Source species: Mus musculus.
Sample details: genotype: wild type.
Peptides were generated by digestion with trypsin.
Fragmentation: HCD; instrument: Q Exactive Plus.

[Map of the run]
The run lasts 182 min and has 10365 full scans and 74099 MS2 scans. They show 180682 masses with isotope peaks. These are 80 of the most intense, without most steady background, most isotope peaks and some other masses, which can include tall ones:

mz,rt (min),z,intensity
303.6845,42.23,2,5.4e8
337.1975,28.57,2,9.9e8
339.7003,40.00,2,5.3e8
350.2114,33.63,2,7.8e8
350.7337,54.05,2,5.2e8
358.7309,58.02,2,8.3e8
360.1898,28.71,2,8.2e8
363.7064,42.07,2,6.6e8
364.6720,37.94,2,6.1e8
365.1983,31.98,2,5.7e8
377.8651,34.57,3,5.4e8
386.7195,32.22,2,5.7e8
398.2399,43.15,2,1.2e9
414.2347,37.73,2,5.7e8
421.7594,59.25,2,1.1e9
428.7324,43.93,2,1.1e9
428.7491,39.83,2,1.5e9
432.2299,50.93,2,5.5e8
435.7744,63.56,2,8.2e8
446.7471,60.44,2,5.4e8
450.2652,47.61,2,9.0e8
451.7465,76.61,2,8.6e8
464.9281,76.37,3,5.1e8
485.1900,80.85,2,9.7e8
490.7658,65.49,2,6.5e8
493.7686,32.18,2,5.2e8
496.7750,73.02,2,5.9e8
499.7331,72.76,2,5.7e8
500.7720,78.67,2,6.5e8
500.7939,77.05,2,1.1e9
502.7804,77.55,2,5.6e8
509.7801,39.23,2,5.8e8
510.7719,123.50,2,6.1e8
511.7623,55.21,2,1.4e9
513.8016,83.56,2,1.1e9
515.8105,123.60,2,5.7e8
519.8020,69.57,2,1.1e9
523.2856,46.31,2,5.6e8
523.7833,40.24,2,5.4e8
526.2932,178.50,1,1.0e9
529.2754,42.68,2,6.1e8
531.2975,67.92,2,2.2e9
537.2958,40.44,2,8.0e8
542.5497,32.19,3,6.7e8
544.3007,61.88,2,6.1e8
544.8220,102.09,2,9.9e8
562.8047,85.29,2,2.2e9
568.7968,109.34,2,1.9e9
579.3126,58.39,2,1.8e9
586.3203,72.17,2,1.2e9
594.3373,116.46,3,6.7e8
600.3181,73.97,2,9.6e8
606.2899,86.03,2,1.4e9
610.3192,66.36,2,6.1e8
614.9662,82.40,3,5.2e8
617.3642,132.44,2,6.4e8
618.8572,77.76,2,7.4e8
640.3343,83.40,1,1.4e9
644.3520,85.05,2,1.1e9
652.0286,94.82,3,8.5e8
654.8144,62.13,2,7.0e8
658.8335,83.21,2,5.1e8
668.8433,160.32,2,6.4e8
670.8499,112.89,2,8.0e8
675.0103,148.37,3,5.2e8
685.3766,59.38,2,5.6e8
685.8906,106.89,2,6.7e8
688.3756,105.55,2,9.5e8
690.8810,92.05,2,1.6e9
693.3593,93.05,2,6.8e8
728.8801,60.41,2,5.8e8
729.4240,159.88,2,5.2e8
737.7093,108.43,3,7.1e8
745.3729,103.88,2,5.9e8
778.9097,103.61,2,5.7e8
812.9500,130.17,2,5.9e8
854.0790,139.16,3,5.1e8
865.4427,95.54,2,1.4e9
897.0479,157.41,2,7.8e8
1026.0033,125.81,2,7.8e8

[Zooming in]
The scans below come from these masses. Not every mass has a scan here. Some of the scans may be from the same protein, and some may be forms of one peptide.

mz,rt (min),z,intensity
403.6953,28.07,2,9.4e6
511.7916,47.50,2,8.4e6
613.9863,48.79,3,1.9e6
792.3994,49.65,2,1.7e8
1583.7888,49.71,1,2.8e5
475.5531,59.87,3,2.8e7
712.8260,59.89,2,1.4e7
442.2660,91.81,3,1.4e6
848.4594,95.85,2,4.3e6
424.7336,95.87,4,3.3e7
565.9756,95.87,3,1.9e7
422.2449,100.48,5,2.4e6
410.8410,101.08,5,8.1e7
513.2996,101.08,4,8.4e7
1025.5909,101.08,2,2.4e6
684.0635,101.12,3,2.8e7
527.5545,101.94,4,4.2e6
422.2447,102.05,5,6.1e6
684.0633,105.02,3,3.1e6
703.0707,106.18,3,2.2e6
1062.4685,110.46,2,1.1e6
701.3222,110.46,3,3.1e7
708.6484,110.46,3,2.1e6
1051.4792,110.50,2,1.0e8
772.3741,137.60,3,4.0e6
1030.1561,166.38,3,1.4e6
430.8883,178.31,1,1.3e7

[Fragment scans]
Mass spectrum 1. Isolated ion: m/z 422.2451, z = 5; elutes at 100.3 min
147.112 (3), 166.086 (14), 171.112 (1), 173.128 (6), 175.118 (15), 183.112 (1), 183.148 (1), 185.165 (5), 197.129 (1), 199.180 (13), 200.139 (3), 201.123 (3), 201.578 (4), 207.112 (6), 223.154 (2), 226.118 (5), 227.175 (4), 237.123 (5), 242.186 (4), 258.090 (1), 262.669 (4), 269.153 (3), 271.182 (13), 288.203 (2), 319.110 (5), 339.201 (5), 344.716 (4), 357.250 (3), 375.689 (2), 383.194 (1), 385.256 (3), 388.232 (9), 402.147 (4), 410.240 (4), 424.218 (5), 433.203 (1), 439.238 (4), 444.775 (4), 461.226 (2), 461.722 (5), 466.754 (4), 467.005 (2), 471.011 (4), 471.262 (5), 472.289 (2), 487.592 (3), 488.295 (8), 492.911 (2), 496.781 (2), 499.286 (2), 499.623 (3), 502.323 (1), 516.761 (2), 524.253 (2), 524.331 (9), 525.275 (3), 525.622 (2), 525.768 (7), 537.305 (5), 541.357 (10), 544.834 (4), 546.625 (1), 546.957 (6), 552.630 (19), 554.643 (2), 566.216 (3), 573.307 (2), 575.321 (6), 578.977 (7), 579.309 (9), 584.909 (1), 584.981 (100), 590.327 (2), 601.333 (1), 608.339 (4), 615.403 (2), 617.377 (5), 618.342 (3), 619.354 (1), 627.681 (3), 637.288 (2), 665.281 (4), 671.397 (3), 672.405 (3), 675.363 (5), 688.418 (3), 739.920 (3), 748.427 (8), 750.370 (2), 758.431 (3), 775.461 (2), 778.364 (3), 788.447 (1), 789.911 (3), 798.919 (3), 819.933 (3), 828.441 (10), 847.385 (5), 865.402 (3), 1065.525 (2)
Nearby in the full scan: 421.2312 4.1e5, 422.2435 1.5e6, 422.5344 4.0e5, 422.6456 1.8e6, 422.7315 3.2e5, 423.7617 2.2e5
Marked peaks:
y14 3+ 584.981
y13 3+ 552.630
y1 175.118
a2 199.180
y4 2+ 271.182
y13 2+ 828.441
y4 541.357
y6 2+ 388.232
y4-NH3 524.331
y12 2+ 748.427
y8 2+ 488.295
int(LS-CO) 173.128
y5 2+ 344.716
int(IK) 242.186
b2 227.175
y4-NH3 2+ 262.669
y9 2+ 544.834
int(PC[+57.0215]NH[+57.0215]V) 665.281
y7 2+ 444.775
y15 3+ 627.681
int(PC[+57.0215]NH[+57.0215]) 566.216
int(LS) 201.123
y12-NH3 2+ 739.920
int(PC[+57.0215]NH[+57.0215]VL) 778.364
y13-NH3 2+ 819.933
y5 688.418
y12 3+ M+1 499.623
y6-NH3 758.431
y5-NH3 671.397
y12 3+ 499.286
y6 775.461
b10-H2O 2+ 601.333
int(PC[+57.0215]) 258.090
int(LS-H2O) 183.112
Putative IDs:
  IIKPC[+57.0215]NH[+57.0215]VLSLSFPIRR (confidence 70%)
Protein: Glutamate dehydrogenase 1, mitochondrial (Glud1, P26443), if the peptide is right

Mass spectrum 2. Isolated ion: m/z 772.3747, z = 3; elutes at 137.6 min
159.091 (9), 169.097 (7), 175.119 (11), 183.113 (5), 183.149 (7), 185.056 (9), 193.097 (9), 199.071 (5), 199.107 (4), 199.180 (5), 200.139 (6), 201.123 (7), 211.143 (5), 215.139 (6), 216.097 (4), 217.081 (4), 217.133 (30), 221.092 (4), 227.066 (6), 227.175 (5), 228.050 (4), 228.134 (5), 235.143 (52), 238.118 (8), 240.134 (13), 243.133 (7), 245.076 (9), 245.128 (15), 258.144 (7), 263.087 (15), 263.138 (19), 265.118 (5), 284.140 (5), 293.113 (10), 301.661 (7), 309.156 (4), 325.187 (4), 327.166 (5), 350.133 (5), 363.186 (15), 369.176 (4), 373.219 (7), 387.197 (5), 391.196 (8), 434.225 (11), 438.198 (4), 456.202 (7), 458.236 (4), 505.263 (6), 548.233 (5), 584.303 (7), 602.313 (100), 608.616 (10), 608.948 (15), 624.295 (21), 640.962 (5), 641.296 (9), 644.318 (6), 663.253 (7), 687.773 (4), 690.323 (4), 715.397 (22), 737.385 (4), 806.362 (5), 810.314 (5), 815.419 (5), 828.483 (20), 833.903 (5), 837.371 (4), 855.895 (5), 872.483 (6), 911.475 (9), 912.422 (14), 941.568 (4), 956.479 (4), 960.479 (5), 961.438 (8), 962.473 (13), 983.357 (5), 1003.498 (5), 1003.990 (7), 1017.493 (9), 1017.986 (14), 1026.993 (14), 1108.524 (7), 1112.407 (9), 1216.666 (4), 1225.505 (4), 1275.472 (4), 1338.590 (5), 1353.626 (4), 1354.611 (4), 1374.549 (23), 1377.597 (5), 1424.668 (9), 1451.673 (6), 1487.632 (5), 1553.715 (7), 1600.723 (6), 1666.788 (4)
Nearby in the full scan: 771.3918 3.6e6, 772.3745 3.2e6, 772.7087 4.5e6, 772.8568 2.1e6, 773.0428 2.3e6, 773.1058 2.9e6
Marked peaks:
y6 602.313
a2 235.143
b12 1374.549
y7 715.397
y8 828.483
b2 263.138
y3 363.186
b2-H2O 245.128
y19 2+ 1026.993
y19-H2O 2+ 1017.986
b9 962.473
int(PAA) 240.134
y4 434.225
int(YE) 293.113
y13 1424.668
int(IP-CO) 183.149
int(SI) 201.123
y2-H2O 258.144
y6-H2O 584.303
y6 2+ 301.661
y20 2+ 1108.524
int(PA) 169.097
int(LE) 243.133
y14 1553.715
y5 505.263
b14 1600.723
int(LE-CO) 215.139
y15 2+ 833.903
b13 1487.632
int(SE-H2O) 199.071
int(PAAS) 327.166
int(YE-CO) 265.118
int(IL-CO) 199.180
int(SI-H2O) 183.113
int(IP) 211.143
int(IL) 227.175
int(YEG) 350.133
int(SE) 217.081
y9 941.568
y15 1666.788
y12 1353.626
Putative IDs:
  VYEGSILEADC[+57.0215]DILIPAASEK, carrying a sodium ion in place of a proton (+21.982 Da) at an undetermined site (confidence 90%)
Protein: Glutamate dehydrogenase 1, mitochondrial (Glud1, P26443)

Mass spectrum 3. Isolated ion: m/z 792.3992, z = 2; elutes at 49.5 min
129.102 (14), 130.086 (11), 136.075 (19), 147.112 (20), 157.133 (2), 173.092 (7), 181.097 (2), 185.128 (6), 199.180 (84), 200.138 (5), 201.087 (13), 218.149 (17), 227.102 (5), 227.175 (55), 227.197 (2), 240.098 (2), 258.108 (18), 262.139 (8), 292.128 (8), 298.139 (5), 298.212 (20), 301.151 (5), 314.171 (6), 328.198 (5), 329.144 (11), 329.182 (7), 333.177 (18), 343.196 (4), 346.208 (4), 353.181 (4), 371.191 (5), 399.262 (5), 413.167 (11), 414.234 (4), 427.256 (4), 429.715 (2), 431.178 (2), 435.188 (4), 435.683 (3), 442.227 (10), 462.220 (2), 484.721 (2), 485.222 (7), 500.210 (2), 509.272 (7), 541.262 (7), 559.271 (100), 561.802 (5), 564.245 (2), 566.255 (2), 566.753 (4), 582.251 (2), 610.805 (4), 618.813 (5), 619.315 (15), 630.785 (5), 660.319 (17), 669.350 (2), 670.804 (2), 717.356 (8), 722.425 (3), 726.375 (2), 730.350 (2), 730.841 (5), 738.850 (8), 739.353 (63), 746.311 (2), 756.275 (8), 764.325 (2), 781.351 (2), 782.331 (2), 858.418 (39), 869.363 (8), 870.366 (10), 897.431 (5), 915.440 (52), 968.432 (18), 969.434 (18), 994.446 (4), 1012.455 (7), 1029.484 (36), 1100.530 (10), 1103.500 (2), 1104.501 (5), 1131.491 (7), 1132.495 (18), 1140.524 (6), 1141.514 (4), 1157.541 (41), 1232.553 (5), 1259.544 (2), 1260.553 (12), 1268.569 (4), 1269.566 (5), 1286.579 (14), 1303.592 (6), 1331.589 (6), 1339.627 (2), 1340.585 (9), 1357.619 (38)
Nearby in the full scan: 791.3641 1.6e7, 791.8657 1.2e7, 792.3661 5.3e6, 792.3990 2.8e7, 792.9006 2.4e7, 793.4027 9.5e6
Marked peaks:
y5 559.271
a2 199.180
b2 227.175
y9 915.440
y12 1157.541
y8 858.418
y14 1357.619
y10 1029.484
y1 147.112
b3 298.212
int(AEG) 258.108
y3 333.177
y6 660.319
y1-H2O 129.102
y13 1286.579
int(AE) 201.087
int(PEAD) 413.167
y1-NH3 130.086
int(AEGA) 329.144
y14-NH3 1340.585
y2 262.139
int(AE-CO) 173.092
y10-NH3 1012.455
y5-H2O 541.262
int(IAE) 314.171
int(IA) 185.128
y12-NH3 1140.524
int(IAEG) 371.191
int(PE) 227.102
a4 399.262
y13-NH3 1269.566
int(PEA) 298.139
y9-H2O 897.431
b4 427.256
y13-H2O 1268.569
b8 726.375
b7 669.350
int(IA-CO) 157.133
y14-NH3 2+ 670.804
y4 462.220
int(AEG-H2O) 240.098
y8 2+ 429.715
Putative IDs:
  IIAEGANGPTTPEADK (confidence 99%)
Protein: Glutamate dehydrogenase 1, mitochondrial (Glud1, P26443)

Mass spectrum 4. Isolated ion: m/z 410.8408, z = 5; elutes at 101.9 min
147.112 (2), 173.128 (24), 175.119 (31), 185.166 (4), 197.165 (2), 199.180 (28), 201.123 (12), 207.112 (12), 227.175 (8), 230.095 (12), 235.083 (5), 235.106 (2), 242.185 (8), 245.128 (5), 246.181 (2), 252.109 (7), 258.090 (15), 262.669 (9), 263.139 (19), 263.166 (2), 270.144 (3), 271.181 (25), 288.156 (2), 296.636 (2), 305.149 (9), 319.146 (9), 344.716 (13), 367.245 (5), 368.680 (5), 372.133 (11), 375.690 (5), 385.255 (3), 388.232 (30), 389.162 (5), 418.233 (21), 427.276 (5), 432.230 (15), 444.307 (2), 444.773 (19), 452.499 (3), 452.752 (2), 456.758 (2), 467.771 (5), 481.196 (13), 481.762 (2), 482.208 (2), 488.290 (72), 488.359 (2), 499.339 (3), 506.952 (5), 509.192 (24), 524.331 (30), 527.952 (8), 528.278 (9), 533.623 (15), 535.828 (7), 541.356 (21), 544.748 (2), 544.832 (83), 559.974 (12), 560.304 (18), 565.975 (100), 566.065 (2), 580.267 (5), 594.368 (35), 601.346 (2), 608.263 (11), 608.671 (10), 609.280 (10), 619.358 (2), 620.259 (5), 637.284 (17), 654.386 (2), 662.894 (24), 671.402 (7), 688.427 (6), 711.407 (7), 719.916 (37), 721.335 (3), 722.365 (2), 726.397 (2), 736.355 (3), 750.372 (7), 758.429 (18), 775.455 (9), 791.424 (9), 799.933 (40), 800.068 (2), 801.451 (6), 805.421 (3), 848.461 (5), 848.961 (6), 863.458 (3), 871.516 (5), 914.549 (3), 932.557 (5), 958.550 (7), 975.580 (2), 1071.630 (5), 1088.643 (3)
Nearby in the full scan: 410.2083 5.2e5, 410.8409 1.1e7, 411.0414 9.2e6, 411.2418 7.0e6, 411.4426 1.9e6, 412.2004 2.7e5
Marked peaks:
y14 3+ 565.975
y9 2+ 544.832
y8 2+ 488.290
y13 2+ 799.933
y12 2+ 719.916
y10 2+ 594.368
y1 175.119
y6 2+ 388.232
y4-NH3 524.331
a2 199.180
y4 2+ 271.181
int(LS-CO) 173.128
int(PC[+57.0215]NH) 509.192
y11 2+ 662.894
y4 541.356
y7 2+ 444.773
y6-NH3 758.429
b7 2+ 432.230
y13 3+ 533.623
int(PC[+57.0215]) 258.090
y5 2+ 344.716
int(PC[+57.0215]-CO) 230.095
int(SF-CO) 207.112
int(LS) 201.123
int(PC[+57.0215]N) 372.133
int(PC[+57.0215]NHV) 608.263
y15 3+ 608.671
y13-NH3 2+ 791.424
y4-NH3 2+ 262.669
y6 775.455
int(IK) 242.185
b2 227.175
y12-NH3 2+ 711.407
y5-NH3 671.402
y8-NH3 958.550
int(NH) 252.109
y9-H2O 2+ 535.828
y5 688.427
y14 2+ M+1 848.961
int(FP) 245.128
int(PIR) 367.245
y14 2+ 848.461
y9-NH3 1071.630
y3-NH3 427.276
y7-NH3 871.516
b7 863.458
int(SLS-H2O) 270.144
int(SLS) 288.156
y8 975.580
b8 2+ 481.762
y11-NH3 2+ 654.386
b6 726.397
int(SF) 235.106
y3 444.307
Putative IDs:
  IIKPC[+57.0215]NHVLSLSFPIRR (confidence 99%)
Protein: Glutamate dehydrogenase 1, mitochondrial (Glud1, P26443)

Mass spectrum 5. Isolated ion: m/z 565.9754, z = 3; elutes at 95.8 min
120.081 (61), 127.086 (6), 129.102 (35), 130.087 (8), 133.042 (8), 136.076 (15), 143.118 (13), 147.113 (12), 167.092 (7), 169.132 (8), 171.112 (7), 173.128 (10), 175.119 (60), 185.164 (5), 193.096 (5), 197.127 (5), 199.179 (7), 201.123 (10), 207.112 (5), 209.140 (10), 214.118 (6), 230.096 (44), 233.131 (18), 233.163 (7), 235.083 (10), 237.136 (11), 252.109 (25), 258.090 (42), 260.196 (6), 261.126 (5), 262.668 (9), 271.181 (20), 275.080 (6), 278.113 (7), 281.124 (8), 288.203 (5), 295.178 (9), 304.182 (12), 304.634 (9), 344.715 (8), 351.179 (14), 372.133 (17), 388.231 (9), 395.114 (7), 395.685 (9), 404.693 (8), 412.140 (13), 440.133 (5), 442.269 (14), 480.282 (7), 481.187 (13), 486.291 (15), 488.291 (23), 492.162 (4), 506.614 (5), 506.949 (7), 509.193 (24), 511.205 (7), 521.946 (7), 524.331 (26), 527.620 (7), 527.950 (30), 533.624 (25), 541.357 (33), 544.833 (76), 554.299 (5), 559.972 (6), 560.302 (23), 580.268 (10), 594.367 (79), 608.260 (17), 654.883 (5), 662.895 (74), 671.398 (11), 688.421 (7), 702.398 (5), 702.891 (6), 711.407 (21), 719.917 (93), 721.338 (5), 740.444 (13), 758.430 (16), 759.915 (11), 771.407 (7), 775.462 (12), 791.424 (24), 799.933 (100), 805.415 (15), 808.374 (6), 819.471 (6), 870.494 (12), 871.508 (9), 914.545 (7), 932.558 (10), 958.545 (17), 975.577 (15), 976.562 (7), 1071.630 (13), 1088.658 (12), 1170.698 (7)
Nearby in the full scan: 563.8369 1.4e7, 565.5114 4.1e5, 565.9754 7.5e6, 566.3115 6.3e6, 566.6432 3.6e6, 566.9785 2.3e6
Against scan 4, the neutral mass is about 354.26 Da lighter. Shared peaks include scan 4's y8, y8 2+, y9 2+, y10 2+, y11 2+, y12 2+, y13 2+ and y13 3+. Shifted by that mass, divided by the ion's charge: scan 4's b6 to 372.133 (b3 here), b7 to 509.193 (b4 here), b8 2+ to 304.634 (b5 2+ here).
Marked peaks:
y13 2+ 799.933
y12 2+ 719.917
y10 2+ 594.367
y9 2+ 544.833
y11 2+ 662.895
Imm-F 120.081
y1 175.119
a2 230.096
b2 258.090
y4 541.357
y4-NH3 524.331
y13 3+ 533.624
int(NH) 252.109
b4 509.193
y13-NH3 2+ 791.424
parent-NH3 3+ 560.302
y8 2+ 488.291
y12-NH3 2+ 711.407
y4 2+ 271.181
b5 608.260
b3 372.133
y8-NH3 958.545
y6-NH3 758.430
y8 975.577
y11 3+ 442.269
int(NHV) 351.179
y9-NH3 1071.630
int(C[+57.0215]NH) 412.140
y6 775.462
y9 1088.658
y5-NH3 671.398
int(HV) 237.136
int(HV-CO) 209.140
a5 580.268
int(LS-CO) 173.128
int(LS) 201.123
y6 2+ 388.231
b7-H2O 2+ 395.685
y7-NH3 871.508
y4-NH3 2+ 262.668
b5 2+ 304.634
b7 2+ 404.693
y5 2+ 344.715
Imm-C(cam) 133.042
int(C[+57.0215]NHV) 511.205
y12 3+ 480.282
y5 688.421
y10-NH3 1170.698
int(C[+57.0215]N) 275.080
b7 808.374
parent-H2O 3+ 559.972
b6 721.338
b4-NH3 492.162
Putative IDs:
  PC[+57.0215]NHVLSLSFPIRR (confidence 99%)
Protein: Glutamate dehydrogenase 1, mitochondrial (Glud1, P26443)

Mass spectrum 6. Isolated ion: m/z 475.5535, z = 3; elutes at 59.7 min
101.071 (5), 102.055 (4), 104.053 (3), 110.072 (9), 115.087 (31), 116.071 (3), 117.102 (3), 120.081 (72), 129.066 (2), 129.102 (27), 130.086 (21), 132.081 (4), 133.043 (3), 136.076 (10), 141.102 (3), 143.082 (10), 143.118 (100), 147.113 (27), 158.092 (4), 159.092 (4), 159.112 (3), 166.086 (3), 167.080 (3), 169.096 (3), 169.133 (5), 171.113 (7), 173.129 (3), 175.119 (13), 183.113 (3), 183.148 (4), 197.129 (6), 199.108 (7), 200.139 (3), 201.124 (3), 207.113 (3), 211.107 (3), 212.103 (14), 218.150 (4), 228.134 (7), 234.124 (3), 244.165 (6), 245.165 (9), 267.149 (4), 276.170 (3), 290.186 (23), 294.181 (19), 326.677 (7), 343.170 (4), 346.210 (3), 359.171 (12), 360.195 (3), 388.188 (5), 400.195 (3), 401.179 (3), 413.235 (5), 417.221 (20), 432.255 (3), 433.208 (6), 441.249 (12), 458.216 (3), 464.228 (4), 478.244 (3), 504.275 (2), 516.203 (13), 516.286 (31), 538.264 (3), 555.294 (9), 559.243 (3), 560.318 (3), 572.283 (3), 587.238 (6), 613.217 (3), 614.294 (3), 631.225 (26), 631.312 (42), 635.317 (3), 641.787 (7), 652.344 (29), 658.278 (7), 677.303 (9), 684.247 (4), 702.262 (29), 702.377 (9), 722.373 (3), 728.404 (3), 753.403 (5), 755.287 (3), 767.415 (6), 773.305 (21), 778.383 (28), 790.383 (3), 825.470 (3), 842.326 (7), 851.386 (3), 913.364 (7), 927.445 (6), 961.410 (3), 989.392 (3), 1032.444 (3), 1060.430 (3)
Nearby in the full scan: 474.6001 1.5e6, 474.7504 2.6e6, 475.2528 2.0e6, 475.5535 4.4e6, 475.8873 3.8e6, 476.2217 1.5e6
Marked peaks:
Imm-F 120.081
a2 115.087
y5 652.344
y1 147.113
y1-H2O 129.102
b7 773.305
y1-NH3 130.086
y2 294.181
int(DRED) 516.203
y3 441.249
int(PNF) 359.171
b2 143.082
y4 555.294
y11 2+ 677.303
y10 2+ 641.787
b6 658.278
y5 2+ 326.677
Imm-E 102.055
int(ADR) 343.170
y4-NH3 538.264
b7-H2O 755.287
y5-NH3 635.317
int(DRE) 401.179
y2-H2O 276.170
Putative IDs:
  AADREDDPNFFK (confidence 99%)
Protein: Glutamate dehydrogenase 1, mitochondrial (Glud1, P26443)

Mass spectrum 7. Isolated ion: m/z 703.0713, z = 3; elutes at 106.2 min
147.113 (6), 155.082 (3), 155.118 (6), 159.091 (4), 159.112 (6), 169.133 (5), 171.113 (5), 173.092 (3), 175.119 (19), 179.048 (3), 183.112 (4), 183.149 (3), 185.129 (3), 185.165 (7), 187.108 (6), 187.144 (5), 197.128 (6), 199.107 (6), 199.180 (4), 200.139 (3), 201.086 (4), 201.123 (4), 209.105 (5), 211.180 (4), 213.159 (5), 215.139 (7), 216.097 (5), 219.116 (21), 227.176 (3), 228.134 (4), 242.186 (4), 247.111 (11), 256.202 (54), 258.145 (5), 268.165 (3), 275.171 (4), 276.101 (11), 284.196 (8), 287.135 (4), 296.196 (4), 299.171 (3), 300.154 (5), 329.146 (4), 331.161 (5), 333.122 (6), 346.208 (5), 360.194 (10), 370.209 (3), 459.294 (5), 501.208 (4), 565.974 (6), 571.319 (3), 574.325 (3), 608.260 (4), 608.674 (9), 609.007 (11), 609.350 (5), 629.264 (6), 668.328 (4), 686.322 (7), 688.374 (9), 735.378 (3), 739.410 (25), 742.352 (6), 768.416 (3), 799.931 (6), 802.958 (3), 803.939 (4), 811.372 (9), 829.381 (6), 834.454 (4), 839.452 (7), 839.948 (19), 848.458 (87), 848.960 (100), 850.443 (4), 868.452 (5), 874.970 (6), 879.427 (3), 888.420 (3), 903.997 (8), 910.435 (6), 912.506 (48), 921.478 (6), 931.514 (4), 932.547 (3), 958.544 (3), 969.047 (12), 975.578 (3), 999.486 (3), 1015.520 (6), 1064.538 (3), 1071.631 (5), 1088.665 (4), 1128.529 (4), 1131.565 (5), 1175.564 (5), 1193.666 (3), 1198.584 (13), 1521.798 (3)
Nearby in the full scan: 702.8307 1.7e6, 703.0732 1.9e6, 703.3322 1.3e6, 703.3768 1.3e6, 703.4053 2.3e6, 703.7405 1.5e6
Marked peaks:
y14 2+ M+1 848.960
y14 2+ 848.458
a2 256.202
y15 2+ 912.506
y1 175.119
y14-NH3 2+ 839.948
y16 2+ 969.047
y15 3+ M+1 609.007
y15 3+ 608.674
y15-NH3 2+ 903.997
b2 284.196
y14-H2O 2+ 839.452
y14 3+ 565.974
y13 2+ 799.931
y9-NH3 1071.631
b1 171.113
y9 1088.665
int(PC[+57.0215]NHV) 608.260
y8-NH3 958.544
y8 975.578
Putative IDs:
  [+57.0215]-IIKPC[+57.0215]NHVLSLSFPIRR (confidence 35%)
Protein: Glutamate dehydrogenase 1, mitochondrial (Glud1, P26443), if the peptide is right

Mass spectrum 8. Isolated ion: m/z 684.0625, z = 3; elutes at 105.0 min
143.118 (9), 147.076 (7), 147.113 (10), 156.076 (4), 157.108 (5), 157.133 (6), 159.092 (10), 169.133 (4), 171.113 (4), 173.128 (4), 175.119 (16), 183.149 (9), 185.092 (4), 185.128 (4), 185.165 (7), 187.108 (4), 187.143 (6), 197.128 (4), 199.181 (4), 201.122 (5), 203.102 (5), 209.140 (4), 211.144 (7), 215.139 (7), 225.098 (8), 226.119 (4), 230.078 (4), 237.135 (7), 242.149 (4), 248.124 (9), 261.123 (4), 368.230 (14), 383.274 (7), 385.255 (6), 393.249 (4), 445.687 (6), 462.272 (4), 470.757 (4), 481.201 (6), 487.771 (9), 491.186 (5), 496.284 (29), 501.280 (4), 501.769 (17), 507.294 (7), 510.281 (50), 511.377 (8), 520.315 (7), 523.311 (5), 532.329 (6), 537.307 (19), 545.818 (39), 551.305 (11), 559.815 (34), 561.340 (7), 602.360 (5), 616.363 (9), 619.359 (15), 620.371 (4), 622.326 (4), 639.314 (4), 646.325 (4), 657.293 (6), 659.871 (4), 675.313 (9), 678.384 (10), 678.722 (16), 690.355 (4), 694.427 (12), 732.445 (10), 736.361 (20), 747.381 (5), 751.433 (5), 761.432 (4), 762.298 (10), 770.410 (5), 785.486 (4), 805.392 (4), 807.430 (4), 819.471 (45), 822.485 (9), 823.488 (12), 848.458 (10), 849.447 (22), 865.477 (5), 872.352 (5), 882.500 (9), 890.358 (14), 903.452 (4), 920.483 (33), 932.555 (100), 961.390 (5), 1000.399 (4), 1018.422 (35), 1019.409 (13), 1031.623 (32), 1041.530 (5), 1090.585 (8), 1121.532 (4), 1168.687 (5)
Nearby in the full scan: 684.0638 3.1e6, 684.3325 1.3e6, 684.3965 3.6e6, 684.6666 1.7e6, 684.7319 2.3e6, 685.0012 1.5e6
Marked peaks:
y8 932.555
b8 2+ 510.281
y7 819.471
b9 2+ 559.815
y9 1031.623
b8-NH3 2+ 501.769
parent-NH3 3+ M+1 678.722
y1 175.119
y5 619.359
y3-NH3 368.230
b9-NH3 2+ 551.305
parent-NH3 3+ 678.384
y6 732.445
b10 2+ 616.363
b7 882.500
int(PI-CO) 183.149
b4 511.377
b3 383.274
int(HV) 237.135
int(PI) 211.144
y3 385.255
y4 532.329
y10 1168.687
b7-NH3 865.477
y1-H2O 157.108
b6-NH3 751.433
y13 2+ 770.410
int(LS) 201.122
b8-H2O 2+ 501.280
int(LS-CO) 173.128
int(HV-CO) 209.140
b11 2+ 659.871
Putative IDs:
  RIIKPC[+57.0215]NHVLSLSFPIR (confidence 99%)
Protein: Glutamate dehydrogenase 1, mitochondrial (Glud1, P26443)

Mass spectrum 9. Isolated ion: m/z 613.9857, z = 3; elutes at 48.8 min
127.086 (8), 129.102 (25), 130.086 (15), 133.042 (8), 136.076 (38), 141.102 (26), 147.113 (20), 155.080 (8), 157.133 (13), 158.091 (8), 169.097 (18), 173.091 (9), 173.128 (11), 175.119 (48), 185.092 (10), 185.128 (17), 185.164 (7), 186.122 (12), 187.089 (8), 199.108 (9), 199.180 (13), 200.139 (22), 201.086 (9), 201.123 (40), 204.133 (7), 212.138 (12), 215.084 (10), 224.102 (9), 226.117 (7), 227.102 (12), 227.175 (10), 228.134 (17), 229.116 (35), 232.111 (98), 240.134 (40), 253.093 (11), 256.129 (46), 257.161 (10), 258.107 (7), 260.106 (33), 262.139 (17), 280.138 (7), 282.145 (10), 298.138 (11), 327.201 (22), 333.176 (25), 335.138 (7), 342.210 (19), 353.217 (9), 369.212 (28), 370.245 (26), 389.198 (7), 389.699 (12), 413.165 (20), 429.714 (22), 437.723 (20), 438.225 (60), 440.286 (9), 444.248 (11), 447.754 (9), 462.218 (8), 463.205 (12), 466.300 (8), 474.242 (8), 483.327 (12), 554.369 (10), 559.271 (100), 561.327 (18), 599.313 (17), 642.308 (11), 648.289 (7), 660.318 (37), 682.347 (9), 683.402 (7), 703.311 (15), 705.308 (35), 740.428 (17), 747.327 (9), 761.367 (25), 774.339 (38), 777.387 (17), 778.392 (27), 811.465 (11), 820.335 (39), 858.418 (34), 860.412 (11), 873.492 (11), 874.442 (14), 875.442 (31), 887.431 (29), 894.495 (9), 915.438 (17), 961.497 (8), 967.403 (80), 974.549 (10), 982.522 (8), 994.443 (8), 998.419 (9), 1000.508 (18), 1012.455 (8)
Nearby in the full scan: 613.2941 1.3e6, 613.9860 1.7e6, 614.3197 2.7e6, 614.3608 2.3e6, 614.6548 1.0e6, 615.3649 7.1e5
Marked peaks:
y5 559.271
int(GPT) 256.129
b2-NH3 240.134
y6 660.318
y8 858.418
b3 370.245
y1-H2O 129.102
y7 761.367
y3 333.176
y8 2+ 429.714
int(PEAD) 413.165
y1 147.113
b6 2+ 342.210
b7 740.428
y9 915.438
y2 262.139
y1-NH3 130.086
b4 483.327
int(PEA) 298.138
y6-H2O 642.308
b8 811.465
b2 257.161
b5 554.369
b3-NH3 353.217
y10-NH3 1012.455
b4-NH3 466.300
b10 982.522
y4 462.218
b6 683.402
int(AEG) 258.107
y5 2+ 280.138
Putative IDs:
  [+57.0215]-AKIIAEGANGPTTPEADK (confidence 45%)
  AK[+57.0215]IIAEGANGPTTPEADK (confidence 25%)
The peaks do not settle the modification site.
Protein: Glutamate dehydrogenase 1, mitochondrial (Glud1, P26443), if the peptide is right

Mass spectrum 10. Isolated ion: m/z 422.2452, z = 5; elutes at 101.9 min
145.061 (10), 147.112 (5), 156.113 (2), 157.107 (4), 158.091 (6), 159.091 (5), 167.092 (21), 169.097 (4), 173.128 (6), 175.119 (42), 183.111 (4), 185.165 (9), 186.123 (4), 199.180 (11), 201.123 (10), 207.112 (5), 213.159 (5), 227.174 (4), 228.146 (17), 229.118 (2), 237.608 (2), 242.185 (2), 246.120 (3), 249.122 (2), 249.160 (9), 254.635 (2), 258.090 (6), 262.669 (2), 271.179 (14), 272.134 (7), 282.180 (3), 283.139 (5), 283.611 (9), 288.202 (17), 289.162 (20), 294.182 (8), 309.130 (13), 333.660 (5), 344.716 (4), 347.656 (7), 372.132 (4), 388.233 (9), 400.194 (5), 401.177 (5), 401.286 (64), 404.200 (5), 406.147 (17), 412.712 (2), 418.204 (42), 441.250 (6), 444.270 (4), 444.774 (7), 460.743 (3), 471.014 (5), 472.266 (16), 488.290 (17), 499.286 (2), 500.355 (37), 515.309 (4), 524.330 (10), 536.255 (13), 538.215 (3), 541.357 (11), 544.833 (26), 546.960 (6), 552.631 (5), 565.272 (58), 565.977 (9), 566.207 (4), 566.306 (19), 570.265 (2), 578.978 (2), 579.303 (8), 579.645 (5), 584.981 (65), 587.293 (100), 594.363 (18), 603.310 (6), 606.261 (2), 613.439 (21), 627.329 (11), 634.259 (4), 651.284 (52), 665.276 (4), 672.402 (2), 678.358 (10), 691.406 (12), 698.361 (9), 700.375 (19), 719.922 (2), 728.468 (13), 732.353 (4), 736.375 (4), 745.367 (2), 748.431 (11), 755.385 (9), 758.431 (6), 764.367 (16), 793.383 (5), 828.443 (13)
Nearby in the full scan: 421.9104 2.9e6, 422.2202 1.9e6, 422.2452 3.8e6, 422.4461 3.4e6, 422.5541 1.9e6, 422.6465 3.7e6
Relative to scan 4, the neutral mass is about 57.02 Da heavier. Recurring here: that scan's y4, y4 2+, y5 2+, y6 2+, y7 2+, y8 2+, y9 2+ and y10 2+. Moved by the same mass, divided by the ion's charge: that scan's b7 2+ to 460.743, y11 2+ to 691.406, y12 2+ to 748.431, y13 2+ to 828.443, y13 3+ to 552.631.
Marked peaks:
y14 3+ 584.981
y1 175.119
y9 2+ 544.833
y10 2+ 594.363
y8 2+ 488.290
y4 2+ 271.179
y13 2+ 828.443
y11 2+ 691.406
a2 199.180
y4 541.357
y12 2+ 748.431
y4-NH3 524.330
y6 2+ 388.233
y7 2+ 444.774
y1-NH3 158.091
y6-NH3 758.431
y13 3+ 552.631
y5 2+ 344.716
b2 227.174
y1-H2O 157.107
int(PC[+57.0215]N) 372.132
b7 2+ 460.743
y12 3+ 499.286
y4-NH3 2+ 262.669
Putative IDs:
  IIKPC[+57.0215]NH[+57.0215]VLSLSFPIRR (confidence 90%)
Protein: Glutamate dehydrogenase 1, mitochondrial (Glud1, P26443)

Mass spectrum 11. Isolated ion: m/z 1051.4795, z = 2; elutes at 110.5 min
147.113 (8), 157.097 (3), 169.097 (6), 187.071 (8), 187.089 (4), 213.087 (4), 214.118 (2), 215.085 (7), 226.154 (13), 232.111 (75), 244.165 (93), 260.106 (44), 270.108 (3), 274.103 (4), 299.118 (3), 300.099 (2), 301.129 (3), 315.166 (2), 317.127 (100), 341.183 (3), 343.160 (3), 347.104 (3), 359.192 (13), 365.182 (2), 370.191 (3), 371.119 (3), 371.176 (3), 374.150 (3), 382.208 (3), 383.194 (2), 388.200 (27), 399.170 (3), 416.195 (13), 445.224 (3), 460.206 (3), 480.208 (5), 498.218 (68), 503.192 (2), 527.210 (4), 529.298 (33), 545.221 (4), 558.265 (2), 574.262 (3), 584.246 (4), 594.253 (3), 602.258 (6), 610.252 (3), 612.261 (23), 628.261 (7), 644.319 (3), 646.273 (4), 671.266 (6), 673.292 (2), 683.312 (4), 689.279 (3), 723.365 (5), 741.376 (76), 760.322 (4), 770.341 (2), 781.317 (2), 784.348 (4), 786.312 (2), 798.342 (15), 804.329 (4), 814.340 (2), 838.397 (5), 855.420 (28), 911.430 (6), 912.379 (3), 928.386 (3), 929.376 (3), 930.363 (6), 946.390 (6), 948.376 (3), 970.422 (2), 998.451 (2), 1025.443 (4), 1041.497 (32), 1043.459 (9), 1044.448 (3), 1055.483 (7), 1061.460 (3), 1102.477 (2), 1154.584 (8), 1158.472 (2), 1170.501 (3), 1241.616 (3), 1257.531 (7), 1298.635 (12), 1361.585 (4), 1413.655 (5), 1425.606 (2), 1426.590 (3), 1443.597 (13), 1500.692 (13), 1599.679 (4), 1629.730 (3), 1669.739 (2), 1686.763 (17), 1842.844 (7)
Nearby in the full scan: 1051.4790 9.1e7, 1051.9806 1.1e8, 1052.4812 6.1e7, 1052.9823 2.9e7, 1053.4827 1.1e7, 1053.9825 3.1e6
Marked peaks:
b3 317.127
y2 244.165
y7 741.376
a2 232.111
int(PDGID) 498.218
b2 260.106
y5 529.298
y9 1041.497
y8 855.420
a4 388.200
y16 1686.763
b4 416.195
y14 1500.692
y3 359.192
y2-H2O 226.154
y12 1298.635
int(GE) 187.071
y1 147.113
y10 1154.584
y18 1842.844
b10-H2O 930.363
b6 602.258
y8-NH3 838.397
y7-H2O 723.365
y13 1413.655
int(GES) 274.103
b13 1361.585
b6-H2O 584.246
int(PD) 213.087
y11 1241.616
y15 1629.730
y6 644.319
b10 948.376
int(WN) 301.129
a6 574.262
b3-H2O 299.118
int(VG) 157.097
b11 1061.460
int(GVGE) 343.160
int(PDG) 270.108
y3-H2O 341.183
int(GVG) 214.118
b8-H2O 786.312
y16-NH3 1669.739
int(PDGI) 383.194
Putative IDs:
  C[+57.0215]VGVGESDGSIWNPDGIDPK (confidence 99%)
Protein: Glutamate dehydrogenase 1, mitochondrial (Glud1, P26443)

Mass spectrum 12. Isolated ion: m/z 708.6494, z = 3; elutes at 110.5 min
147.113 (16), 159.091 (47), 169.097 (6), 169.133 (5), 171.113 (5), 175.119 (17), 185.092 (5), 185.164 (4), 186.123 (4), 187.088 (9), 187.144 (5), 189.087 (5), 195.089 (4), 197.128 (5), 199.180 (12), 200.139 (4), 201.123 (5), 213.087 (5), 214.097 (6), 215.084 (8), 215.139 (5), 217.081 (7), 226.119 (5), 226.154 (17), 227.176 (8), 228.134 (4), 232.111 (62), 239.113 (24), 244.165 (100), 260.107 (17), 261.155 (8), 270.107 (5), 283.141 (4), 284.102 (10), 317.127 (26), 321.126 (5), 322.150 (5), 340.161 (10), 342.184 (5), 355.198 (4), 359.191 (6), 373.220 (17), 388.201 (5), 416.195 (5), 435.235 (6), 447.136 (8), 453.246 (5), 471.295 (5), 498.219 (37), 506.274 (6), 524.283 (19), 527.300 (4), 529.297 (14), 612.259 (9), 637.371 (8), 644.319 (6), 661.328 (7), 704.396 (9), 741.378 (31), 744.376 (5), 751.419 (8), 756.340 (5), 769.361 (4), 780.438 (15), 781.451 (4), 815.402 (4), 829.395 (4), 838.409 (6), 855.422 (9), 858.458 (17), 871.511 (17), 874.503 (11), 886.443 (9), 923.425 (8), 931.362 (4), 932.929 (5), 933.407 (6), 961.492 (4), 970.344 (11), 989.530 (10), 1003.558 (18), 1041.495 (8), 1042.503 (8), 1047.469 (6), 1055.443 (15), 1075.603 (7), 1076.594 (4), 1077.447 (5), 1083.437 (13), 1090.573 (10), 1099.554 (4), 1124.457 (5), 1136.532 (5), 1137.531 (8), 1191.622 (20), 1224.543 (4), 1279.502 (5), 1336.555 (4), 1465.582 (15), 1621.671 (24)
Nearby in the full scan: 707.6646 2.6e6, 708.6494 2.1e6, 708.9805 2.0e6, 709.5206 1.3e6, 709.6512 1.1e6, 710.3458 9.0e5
Against scan 11, the neutral mass is about 21.98 Da heavier. The peaks in common include that scan's y1, y2, y3, y5, y6, y7, y8 and y9. Shifted by that mass: scan 11's b10 to 970.344, b11 to 1083.437.
Marked peaks:
y2 244.165
a2 232.111
Imm-W 159.091
int(PDGID) 498.219
y7 741.378
b3 317.127
y2-H2O 226.154
b2 260.107
y1 147.113
a11 1055.443
y5 529.297
b11 1083.437
b10 970.344
y8 855.422
y9 M+1 1042.503
y9 1041.495
y6 644.319
y3 359.191
int(PDG) 270.107
y18 2+ 932.929
b4 416.195
a4 388.201
Putative IDs:
  C[+57.0215]VGVGESDGSIWNPDGIDPK with a sodium ion in place of a proton (+21.982 Da); the site is not settled (confidence 90%)
Protein: Glutamate dehydrogenase 1, mitochondrial (Glud1, P26443)

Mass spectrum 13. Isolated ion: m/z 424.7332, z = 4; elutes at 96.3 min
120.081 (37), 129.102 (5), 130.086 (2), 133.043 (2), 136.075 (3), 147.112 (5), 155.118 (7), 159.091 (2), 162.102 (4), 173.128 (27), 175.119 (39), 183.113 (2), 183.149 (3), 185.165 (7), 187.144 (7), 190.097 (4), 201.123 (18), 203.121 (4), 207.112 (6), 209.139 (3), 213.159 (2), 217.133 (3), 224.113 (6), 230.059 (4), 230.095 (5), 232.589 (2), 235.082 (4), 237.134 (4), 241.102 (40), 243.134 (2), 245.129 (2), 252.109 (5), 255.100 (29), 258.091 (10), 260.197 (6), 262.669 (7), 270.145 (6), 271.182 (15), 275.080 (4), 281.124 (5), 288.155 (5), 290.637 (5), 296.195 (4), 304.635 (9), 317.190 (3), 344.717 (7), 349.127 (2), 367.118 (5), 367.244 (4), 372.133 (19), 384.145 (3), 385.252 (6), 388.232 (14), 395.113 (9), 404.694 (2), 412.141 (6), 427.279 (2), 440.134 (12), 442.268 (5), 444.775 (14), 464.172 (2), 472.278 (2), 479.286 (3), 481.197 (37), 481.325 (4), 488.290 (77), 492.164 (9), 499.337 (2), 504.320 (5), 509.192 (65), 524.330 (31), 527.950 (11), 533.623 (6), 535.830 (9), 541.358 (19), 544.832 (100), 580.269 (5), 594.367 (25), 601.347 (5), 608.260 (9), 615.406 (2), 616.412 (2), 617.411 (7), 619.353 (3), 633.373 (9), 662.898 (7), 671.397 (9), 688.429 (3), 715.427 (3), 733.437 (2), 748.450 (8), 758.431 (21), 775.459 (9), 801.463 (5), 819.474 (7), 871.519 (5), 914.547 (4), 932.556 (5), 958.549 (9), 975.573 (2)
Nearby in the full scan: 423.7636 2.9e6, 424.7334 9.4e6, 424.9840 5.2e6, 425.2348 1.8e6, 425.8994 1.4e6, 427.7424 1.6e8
The same neutral mass as scan 5, at another charge and at about the same time. Shared peaks include scan 5's y6 2+, y8, y8 2+, y9 2+, y10 2+, y11 2+, y11 3+ and y13 3+.
Marked peaks:
y9 2+ 544.832
y8 2+ 488.290
b4 509.192
y1 175.119
Imm-F 120.081
a4 481.197
y4-NH3 524.330
b4 2+ 255.100
int(LS-CO) 173.128
y10 2+ 594.367
y6-NH3 758.431
b3 372.133
y4 541.358
int(LS) 201.123
y4 2+ 271.182
y6 2+ 388.232
y7 2+ 444.775
b2 258.091
y8-NH3 958.549
y9-H2O 2+ 535.830
b4-NH3 492.164
y6 775.459
y5-NH3 671.397
b5 608.260
b5 2+ 304.635
y11 2+ 662.898
int(VL-CO) 185.165
y4-NH3 2+ 262.669
y5 2+ 344.717
int(SLS-H2O) 270.145
int(NH-CO) 224.113
y13 3+ 533.623
int(C[+57.0215]NH) 412.141
y11 3+ 442.268
int(NH) 252.109
y7-NH3 871.519
a5 580.269
int(SLS) 288.155
a2 230.095
int(C[+57.0215]N) 275.080
int(PIR) 367.244
int(HV) 237.134
int(HV-CO) 209.139
int(FP-CO) 217.133
y8-H2O 2+ 479.286
y5 688.429
int(FP) 245.129
int(VL) 213.159
Imm-C(cam) 133.043
y3-NH3 427.279
b7 2+ 404.694
y8 975.573
int(LS-H2O) 183.113
Putative IDs:
  PC[+57.0215]NHVLSLSFPIRR (confidence 99%)
Protein: Glutamate dehydrogenase 1, mitochondrial (Glud1, P26443)

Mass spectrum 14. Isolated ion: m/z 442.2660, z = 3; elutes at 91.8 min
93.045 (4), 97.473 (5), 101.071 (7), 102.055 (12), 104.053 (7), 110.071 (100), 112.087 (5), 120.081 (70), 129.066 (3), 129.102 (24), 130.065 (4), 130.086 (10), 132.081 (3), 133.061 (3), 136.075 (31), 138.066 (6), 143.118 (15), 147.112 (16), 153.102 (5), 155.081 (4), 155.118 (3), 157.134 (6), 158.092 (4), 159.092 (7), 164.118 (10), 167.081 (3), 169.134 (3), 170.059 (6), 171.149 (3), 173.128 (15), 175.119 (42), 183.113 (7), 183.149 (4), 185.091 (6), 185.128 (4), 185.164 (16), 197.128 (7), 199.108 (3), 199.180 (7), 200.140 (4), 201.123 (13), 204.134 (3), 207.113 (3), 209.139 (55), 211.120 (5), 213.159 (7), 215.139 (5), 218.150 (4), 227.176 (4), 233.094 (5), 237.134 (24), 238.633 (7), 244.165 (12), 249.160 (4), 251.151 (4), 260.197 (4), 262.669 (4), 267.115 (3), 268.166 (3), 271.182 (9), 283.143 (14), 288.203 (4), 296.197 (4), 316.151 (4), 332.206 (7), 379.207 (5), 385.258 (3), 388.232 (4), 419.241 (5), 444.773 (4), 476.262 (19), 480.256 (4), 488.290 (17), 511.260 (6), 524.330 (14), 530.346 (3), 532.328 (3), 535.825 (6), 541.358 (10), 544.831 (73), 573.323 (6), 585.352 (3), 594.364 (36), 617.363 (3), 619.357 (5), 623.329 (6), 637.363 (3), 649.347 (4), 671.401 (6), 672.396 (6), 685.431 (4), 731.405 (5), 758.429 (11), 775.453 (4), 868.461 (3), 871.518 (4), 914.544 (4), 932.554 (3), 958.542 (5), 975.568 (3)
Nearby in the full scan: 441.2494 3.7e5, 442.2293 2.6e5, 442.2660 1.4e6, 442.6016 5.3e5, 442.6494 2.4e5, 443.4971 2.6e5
Relative to scan 13, this peptide measures about 371.13 Da lighter. Shared peaks include that scan's y4 2+, y6, y6 2+, y7 2+, y8, y8 2+, y9 2+ and y10 2+. Shifted by that mass: that scan's b5 to 237.134 (b2 here).
Marked peaks:
Imm-H 110.071
y9 2+ 544.831
Imm-F 120.081
a2 209.139
y1 175.119
y10 2+ 594.364
b2 237.134
y8 2+ 488.290
int(VL-CO) 185.164
int(LS-CO) 173.128
y4-NH3 524.330
int(LS) 201.123
y6-NH3 758.429
y4 541.358
y4 2+ 271.182
int(VL) 213.159
int(LS-H2O) 183.113
b3-H2O 332.206
y5-NH3 671.401
y9-H2O 2+ 535.825
y8-NH3 958.542
Imm-R-NH3 112.087
b6-H2O 619.357
b4-H2O 419.241
y7 2+ 444.773
y7-NH3 871.518
y6 775.453
y1-NH3 158.092
y6 2+ 388.232
y4-NH3 2+ 262.669
y8 975.568
b5-H2O 532.328
b6 637.363
Putative IDs:
  HVLSLSFPIRR (confidence 99%)
Protein: Glutamate dehydrogenase 1, mitochondrial (Glud1, P26443)

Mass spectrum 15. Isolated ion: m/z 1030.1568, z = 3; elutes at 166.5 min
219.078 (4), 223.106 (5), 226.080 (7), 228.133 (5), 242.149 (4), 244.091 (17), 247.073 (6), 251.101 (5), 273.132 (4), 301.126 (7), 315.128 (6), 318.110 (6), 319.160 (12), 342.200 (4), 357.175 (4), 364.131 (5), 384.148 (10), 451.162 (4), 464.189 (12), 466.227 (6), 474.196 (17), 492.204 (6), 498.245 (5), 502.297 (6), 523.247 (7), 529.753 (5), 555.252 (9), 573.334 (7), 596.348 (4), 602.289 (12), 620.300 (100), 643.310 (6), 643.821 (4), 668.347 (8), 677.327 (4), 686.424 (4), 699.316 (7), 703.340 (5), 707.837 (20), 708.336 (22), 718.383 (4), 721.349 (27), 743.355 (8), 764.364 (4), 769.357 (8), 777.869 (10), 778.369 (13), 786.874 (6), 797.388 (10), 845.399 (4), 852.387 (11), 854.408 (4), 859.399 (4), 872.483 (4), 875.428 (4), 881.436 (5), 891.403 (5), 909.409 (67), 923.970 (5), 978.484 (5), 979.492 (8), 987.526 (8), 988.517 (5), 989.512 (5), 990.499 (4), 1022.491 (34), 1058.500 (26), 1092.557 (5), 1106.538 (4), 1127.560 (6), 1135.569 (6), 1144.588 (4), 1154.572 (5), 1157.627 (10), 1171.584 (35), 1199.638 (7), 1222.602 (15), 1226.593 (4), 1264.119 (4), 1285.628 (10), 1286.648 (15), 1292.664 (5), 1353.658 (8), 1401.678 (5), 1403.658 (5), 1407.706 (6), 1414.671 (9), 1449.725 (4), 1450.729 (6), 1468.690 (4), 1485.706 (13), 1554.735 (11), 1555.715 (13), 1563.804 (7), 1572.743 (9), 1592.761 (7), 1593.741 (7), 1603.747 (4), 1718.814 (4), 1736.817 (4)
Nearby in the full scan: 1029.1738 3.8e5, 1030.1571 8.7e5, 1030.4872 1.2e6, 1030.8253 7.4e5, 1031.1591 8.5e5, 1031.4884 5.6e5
Marked peaks:
y6 620.300
y9 909.409
b10 1171.584
y10 1022.491
y7 721.349
b9 1058.500
b12 2+ M+1 708.336
b12 2+ 707.837
int(EN) 244.091
int(PGFGD) 474.196
y12 1222.602
b13 1485.706
b14-H2O 2+ M+1 778.369
b14-NH3 1555.715
y3 319.160
y6-H2O 602.289
y8 852.387
b14-H2O 1554.735
b11 1285.628
b7 797.388
b14-H2O 2+ 777.869
b12 1414.671
b14 1572.743
y13 1353.658
b6 668.347
b13 2+ 743.355
y5 523.247
int(EN-H2O) 226.080
y4 466.227
y11 1135.569
b11 2+ 643.310
b14 2+ 786.874
int(NEA) 315.128
y9-H2O 891.403
b9 2+ 529.753
y7-H2O 703.340
int(SY-CO) 223.106
b4 498.245
int(IN) 228.133
int(SY) 251.101
b15-H2O 2+ 859.399
b13-NH3 1468.690
int(MS) 219.078
y13 2+ 677.327
y15 1603.747
int(IEN) 357.175
Putative IDs:
  GVFH[+57.0215]GIENFINEASYMSILGMTPGFGDK (confidence 55%)
  [+57.0215]-GVFHGIENFINEASYMSILGMTPGFGDK (confidence 15%)
The peaks do not settle the modification site.
Protein: Glutamate dehydrogenase 1, mitochondrial (Glud1, P26443), if the peptide is right

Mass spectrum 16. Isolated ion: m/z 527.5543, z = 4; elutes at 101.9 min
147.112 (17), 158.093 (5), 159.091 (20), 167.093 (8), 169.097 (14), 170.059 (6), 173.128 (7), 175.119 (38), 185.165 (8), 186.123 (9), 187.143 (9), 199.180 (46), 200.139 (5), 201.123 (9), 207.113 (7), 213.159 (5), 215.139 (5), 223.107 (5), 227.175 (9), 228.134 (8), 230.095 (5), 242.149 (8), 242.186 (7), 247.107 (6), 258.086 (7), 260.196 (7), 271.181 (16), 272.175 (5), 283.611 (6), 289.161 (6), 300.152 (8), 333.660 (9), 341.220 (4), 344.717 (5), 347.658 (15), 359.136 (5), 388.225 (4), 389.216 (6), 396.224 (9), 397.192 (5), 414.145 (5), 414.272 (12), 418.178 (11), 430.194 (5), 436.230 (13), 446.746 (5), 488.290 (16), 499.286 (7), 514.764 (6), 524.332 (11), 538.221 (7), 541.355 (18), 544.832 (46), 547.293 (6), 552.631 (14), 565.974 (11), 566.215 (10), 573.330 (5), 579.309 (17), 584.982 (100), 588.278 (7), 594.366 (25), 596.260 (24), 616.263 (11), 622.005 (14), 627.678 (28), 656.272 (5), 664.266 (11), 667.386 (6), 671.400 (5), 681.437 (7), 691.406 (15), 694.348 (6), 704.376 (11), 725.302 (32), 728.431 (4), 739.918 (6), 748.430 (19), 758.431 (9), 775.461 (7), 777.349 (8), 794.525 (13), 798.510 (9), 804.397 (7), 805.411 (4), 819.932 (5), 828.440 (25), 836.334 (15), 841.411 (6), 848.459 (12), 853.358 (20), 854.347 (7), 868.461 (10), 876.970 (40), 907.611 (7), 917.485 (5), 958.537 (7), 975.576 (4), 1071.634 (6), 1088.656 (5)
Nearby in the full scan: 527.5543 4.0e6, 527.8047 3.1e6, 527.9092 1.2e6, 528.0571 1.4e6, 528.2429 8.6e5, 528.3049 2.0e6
The same neutral mass as scan 10, in a different charge state and at about the same time. Shared peaks include that scan's y9 2+, y10 2+, y11 2+, y12 2+, y12 3+, y13 2+, y13 3+ and y14 3+.
Marked peaks:
y14 3+ 584.982
y9 2+ 544.832
a2 199.180
y14 2+ 876.970
y1 175.119
y15 3+ 627.678
y13 2+ 828.440
y10 2+ 594.366
y12 2+ 748.430
y4 541.355
y4 2+ 271.181
y8 2+ 488.290
y11 2+ 691.406
y13 3+ 552.631
y4-NH3 524.332
y14-NH3 2+ 868.461
int(PC[+57.0215]NH[+57.0215]) 566.215
int(LS) 201.123
y6-NH3 758.431
b2 227.175
int(VL-CO) 185.165
y12 3+ 499.286
y8-NH3 958.537
int(IK) 242.186
y6 775.461
int(LS-CO) 173.128
y9-NH3 1071.634
y12-NH3 2+ 739.918
y1-NH3 158.093
y13-NH3 2+ 819.932
y9 1088.656
y5-NH3 671.400
y5 2+ 344.717
int(VL) 213.159
y8 975.576
Putative IDs:
  IIKPC[+57.0215]NH[+57.0215]VLSLSFPIRR (confidence 90%)
Protein: Glutamate dehydrogenase 1, mitochondrial (Glud1, P26443)

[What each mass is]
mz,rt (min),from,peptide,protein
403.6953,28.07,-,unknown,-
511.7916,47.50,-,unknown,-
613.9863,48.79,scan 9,[+57.0215]-AKIIAEGANGPTTPEADK (only a guess),"Glud1, if the peptide is right"
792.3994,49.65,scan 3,IIAEGANGPTTPEADK,Glud1
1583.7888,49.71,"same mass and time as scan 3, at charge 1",IIAEGANGPTTPEADK,Glud1
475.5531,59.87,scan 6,AADREDDPNFFK,Glud1
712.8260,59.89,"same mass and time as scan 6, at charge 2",AADREDDPNFFK,Glud1
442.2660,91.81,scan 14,HVLSLSFPIRR,Glud1
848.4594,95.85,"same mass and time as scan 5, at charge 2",PC[+57.0215]NHVLSLSFPIRR,Glud1
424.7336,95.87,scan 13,PC[+57.0215]NHVLSLSFPIRR,Glud1
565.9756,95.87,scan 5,PC[+57.0215]NHVLSLSFPIRR,Glud1
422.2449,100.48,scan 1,IIKPC[+57.0215]NH[+57.0215]VLSLSFPIRR (uncertain),"Glud1, if the peptide is right"
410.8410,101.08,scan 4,IIKPC[+57.0215]NHVLSLSFPIRR,Glud1
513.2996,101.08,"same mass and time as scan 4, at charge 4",IIKPC[+57.0215]NHVLSLSFPIRR,Glud1
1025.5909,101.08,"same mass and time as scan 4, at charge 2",IIKPC[+57.0215]NHVLSLSFPIRR,Glud1
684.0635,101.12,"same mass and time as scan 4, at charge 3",IIKPC[+57.0215]NHVLSLSFPIRR,Glud1
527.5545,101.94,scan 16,IIKPC[+57.0215]NH[+57.0215]VLSLSFPIRR,Glud1
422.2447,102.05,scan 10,IIKPC[+57.0215]NH[+57.0215]VLSLSFPIRR,Glud1
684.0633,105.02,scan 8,RIIKPC[+57.0215]NHVLSLSFPIR,Glud1
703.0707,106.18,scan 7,[+57.0215]-IIKPC[+57.0215]NHVLSLSFPIRR (only a guess),"Glud1, if the peptide is right"
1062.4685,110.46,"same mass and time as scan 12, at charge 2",C[+57.0215]VGVGESDGSIWNPDGIDPK with a sodium ion in place of a proton (+21.982 Da) (unlocalised),Glud1
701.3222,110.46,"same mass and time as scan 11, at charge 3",C[+57.0215]VGVGESDGSIWNPDGIDPK,Glud1
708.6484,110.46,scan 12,"C[+57.0215]VGVGESDGSIWNPDGIDPK, carrying a sodium ion in place of a proton (+21.982 Da) at an undetermined site",Glud1
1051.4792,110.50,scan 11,C[+57.0215]VGVGESDGSIWNPDGIDPK,Glud1
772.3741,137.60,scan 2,"VYEGSILEADC[+57.0215]DILIPAASEK and a sodium ion in place of a proton (+21.982 Da), position not fixed by the fragments",Glud1
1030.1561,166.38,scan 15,GVFH[+57.0215]GIENFINEASYMSILGMTPGFGDK (uncertain),"Glud1, if the peptide is right"
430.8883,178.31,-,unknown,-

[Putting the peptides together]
- Scans 2, 3, 4, 5, 6, 8, 10, 11, 12, 13, 14 and 16: 8 peptides of Glutamate dehydrogenase 1, mitochondrial (Glud1, P26443). These scans cover residues 57-68, 107-124, 327-346, 366-386 and 400-415 of its 558 residues. Scans 1, 7, 9 and 15 may belong here too.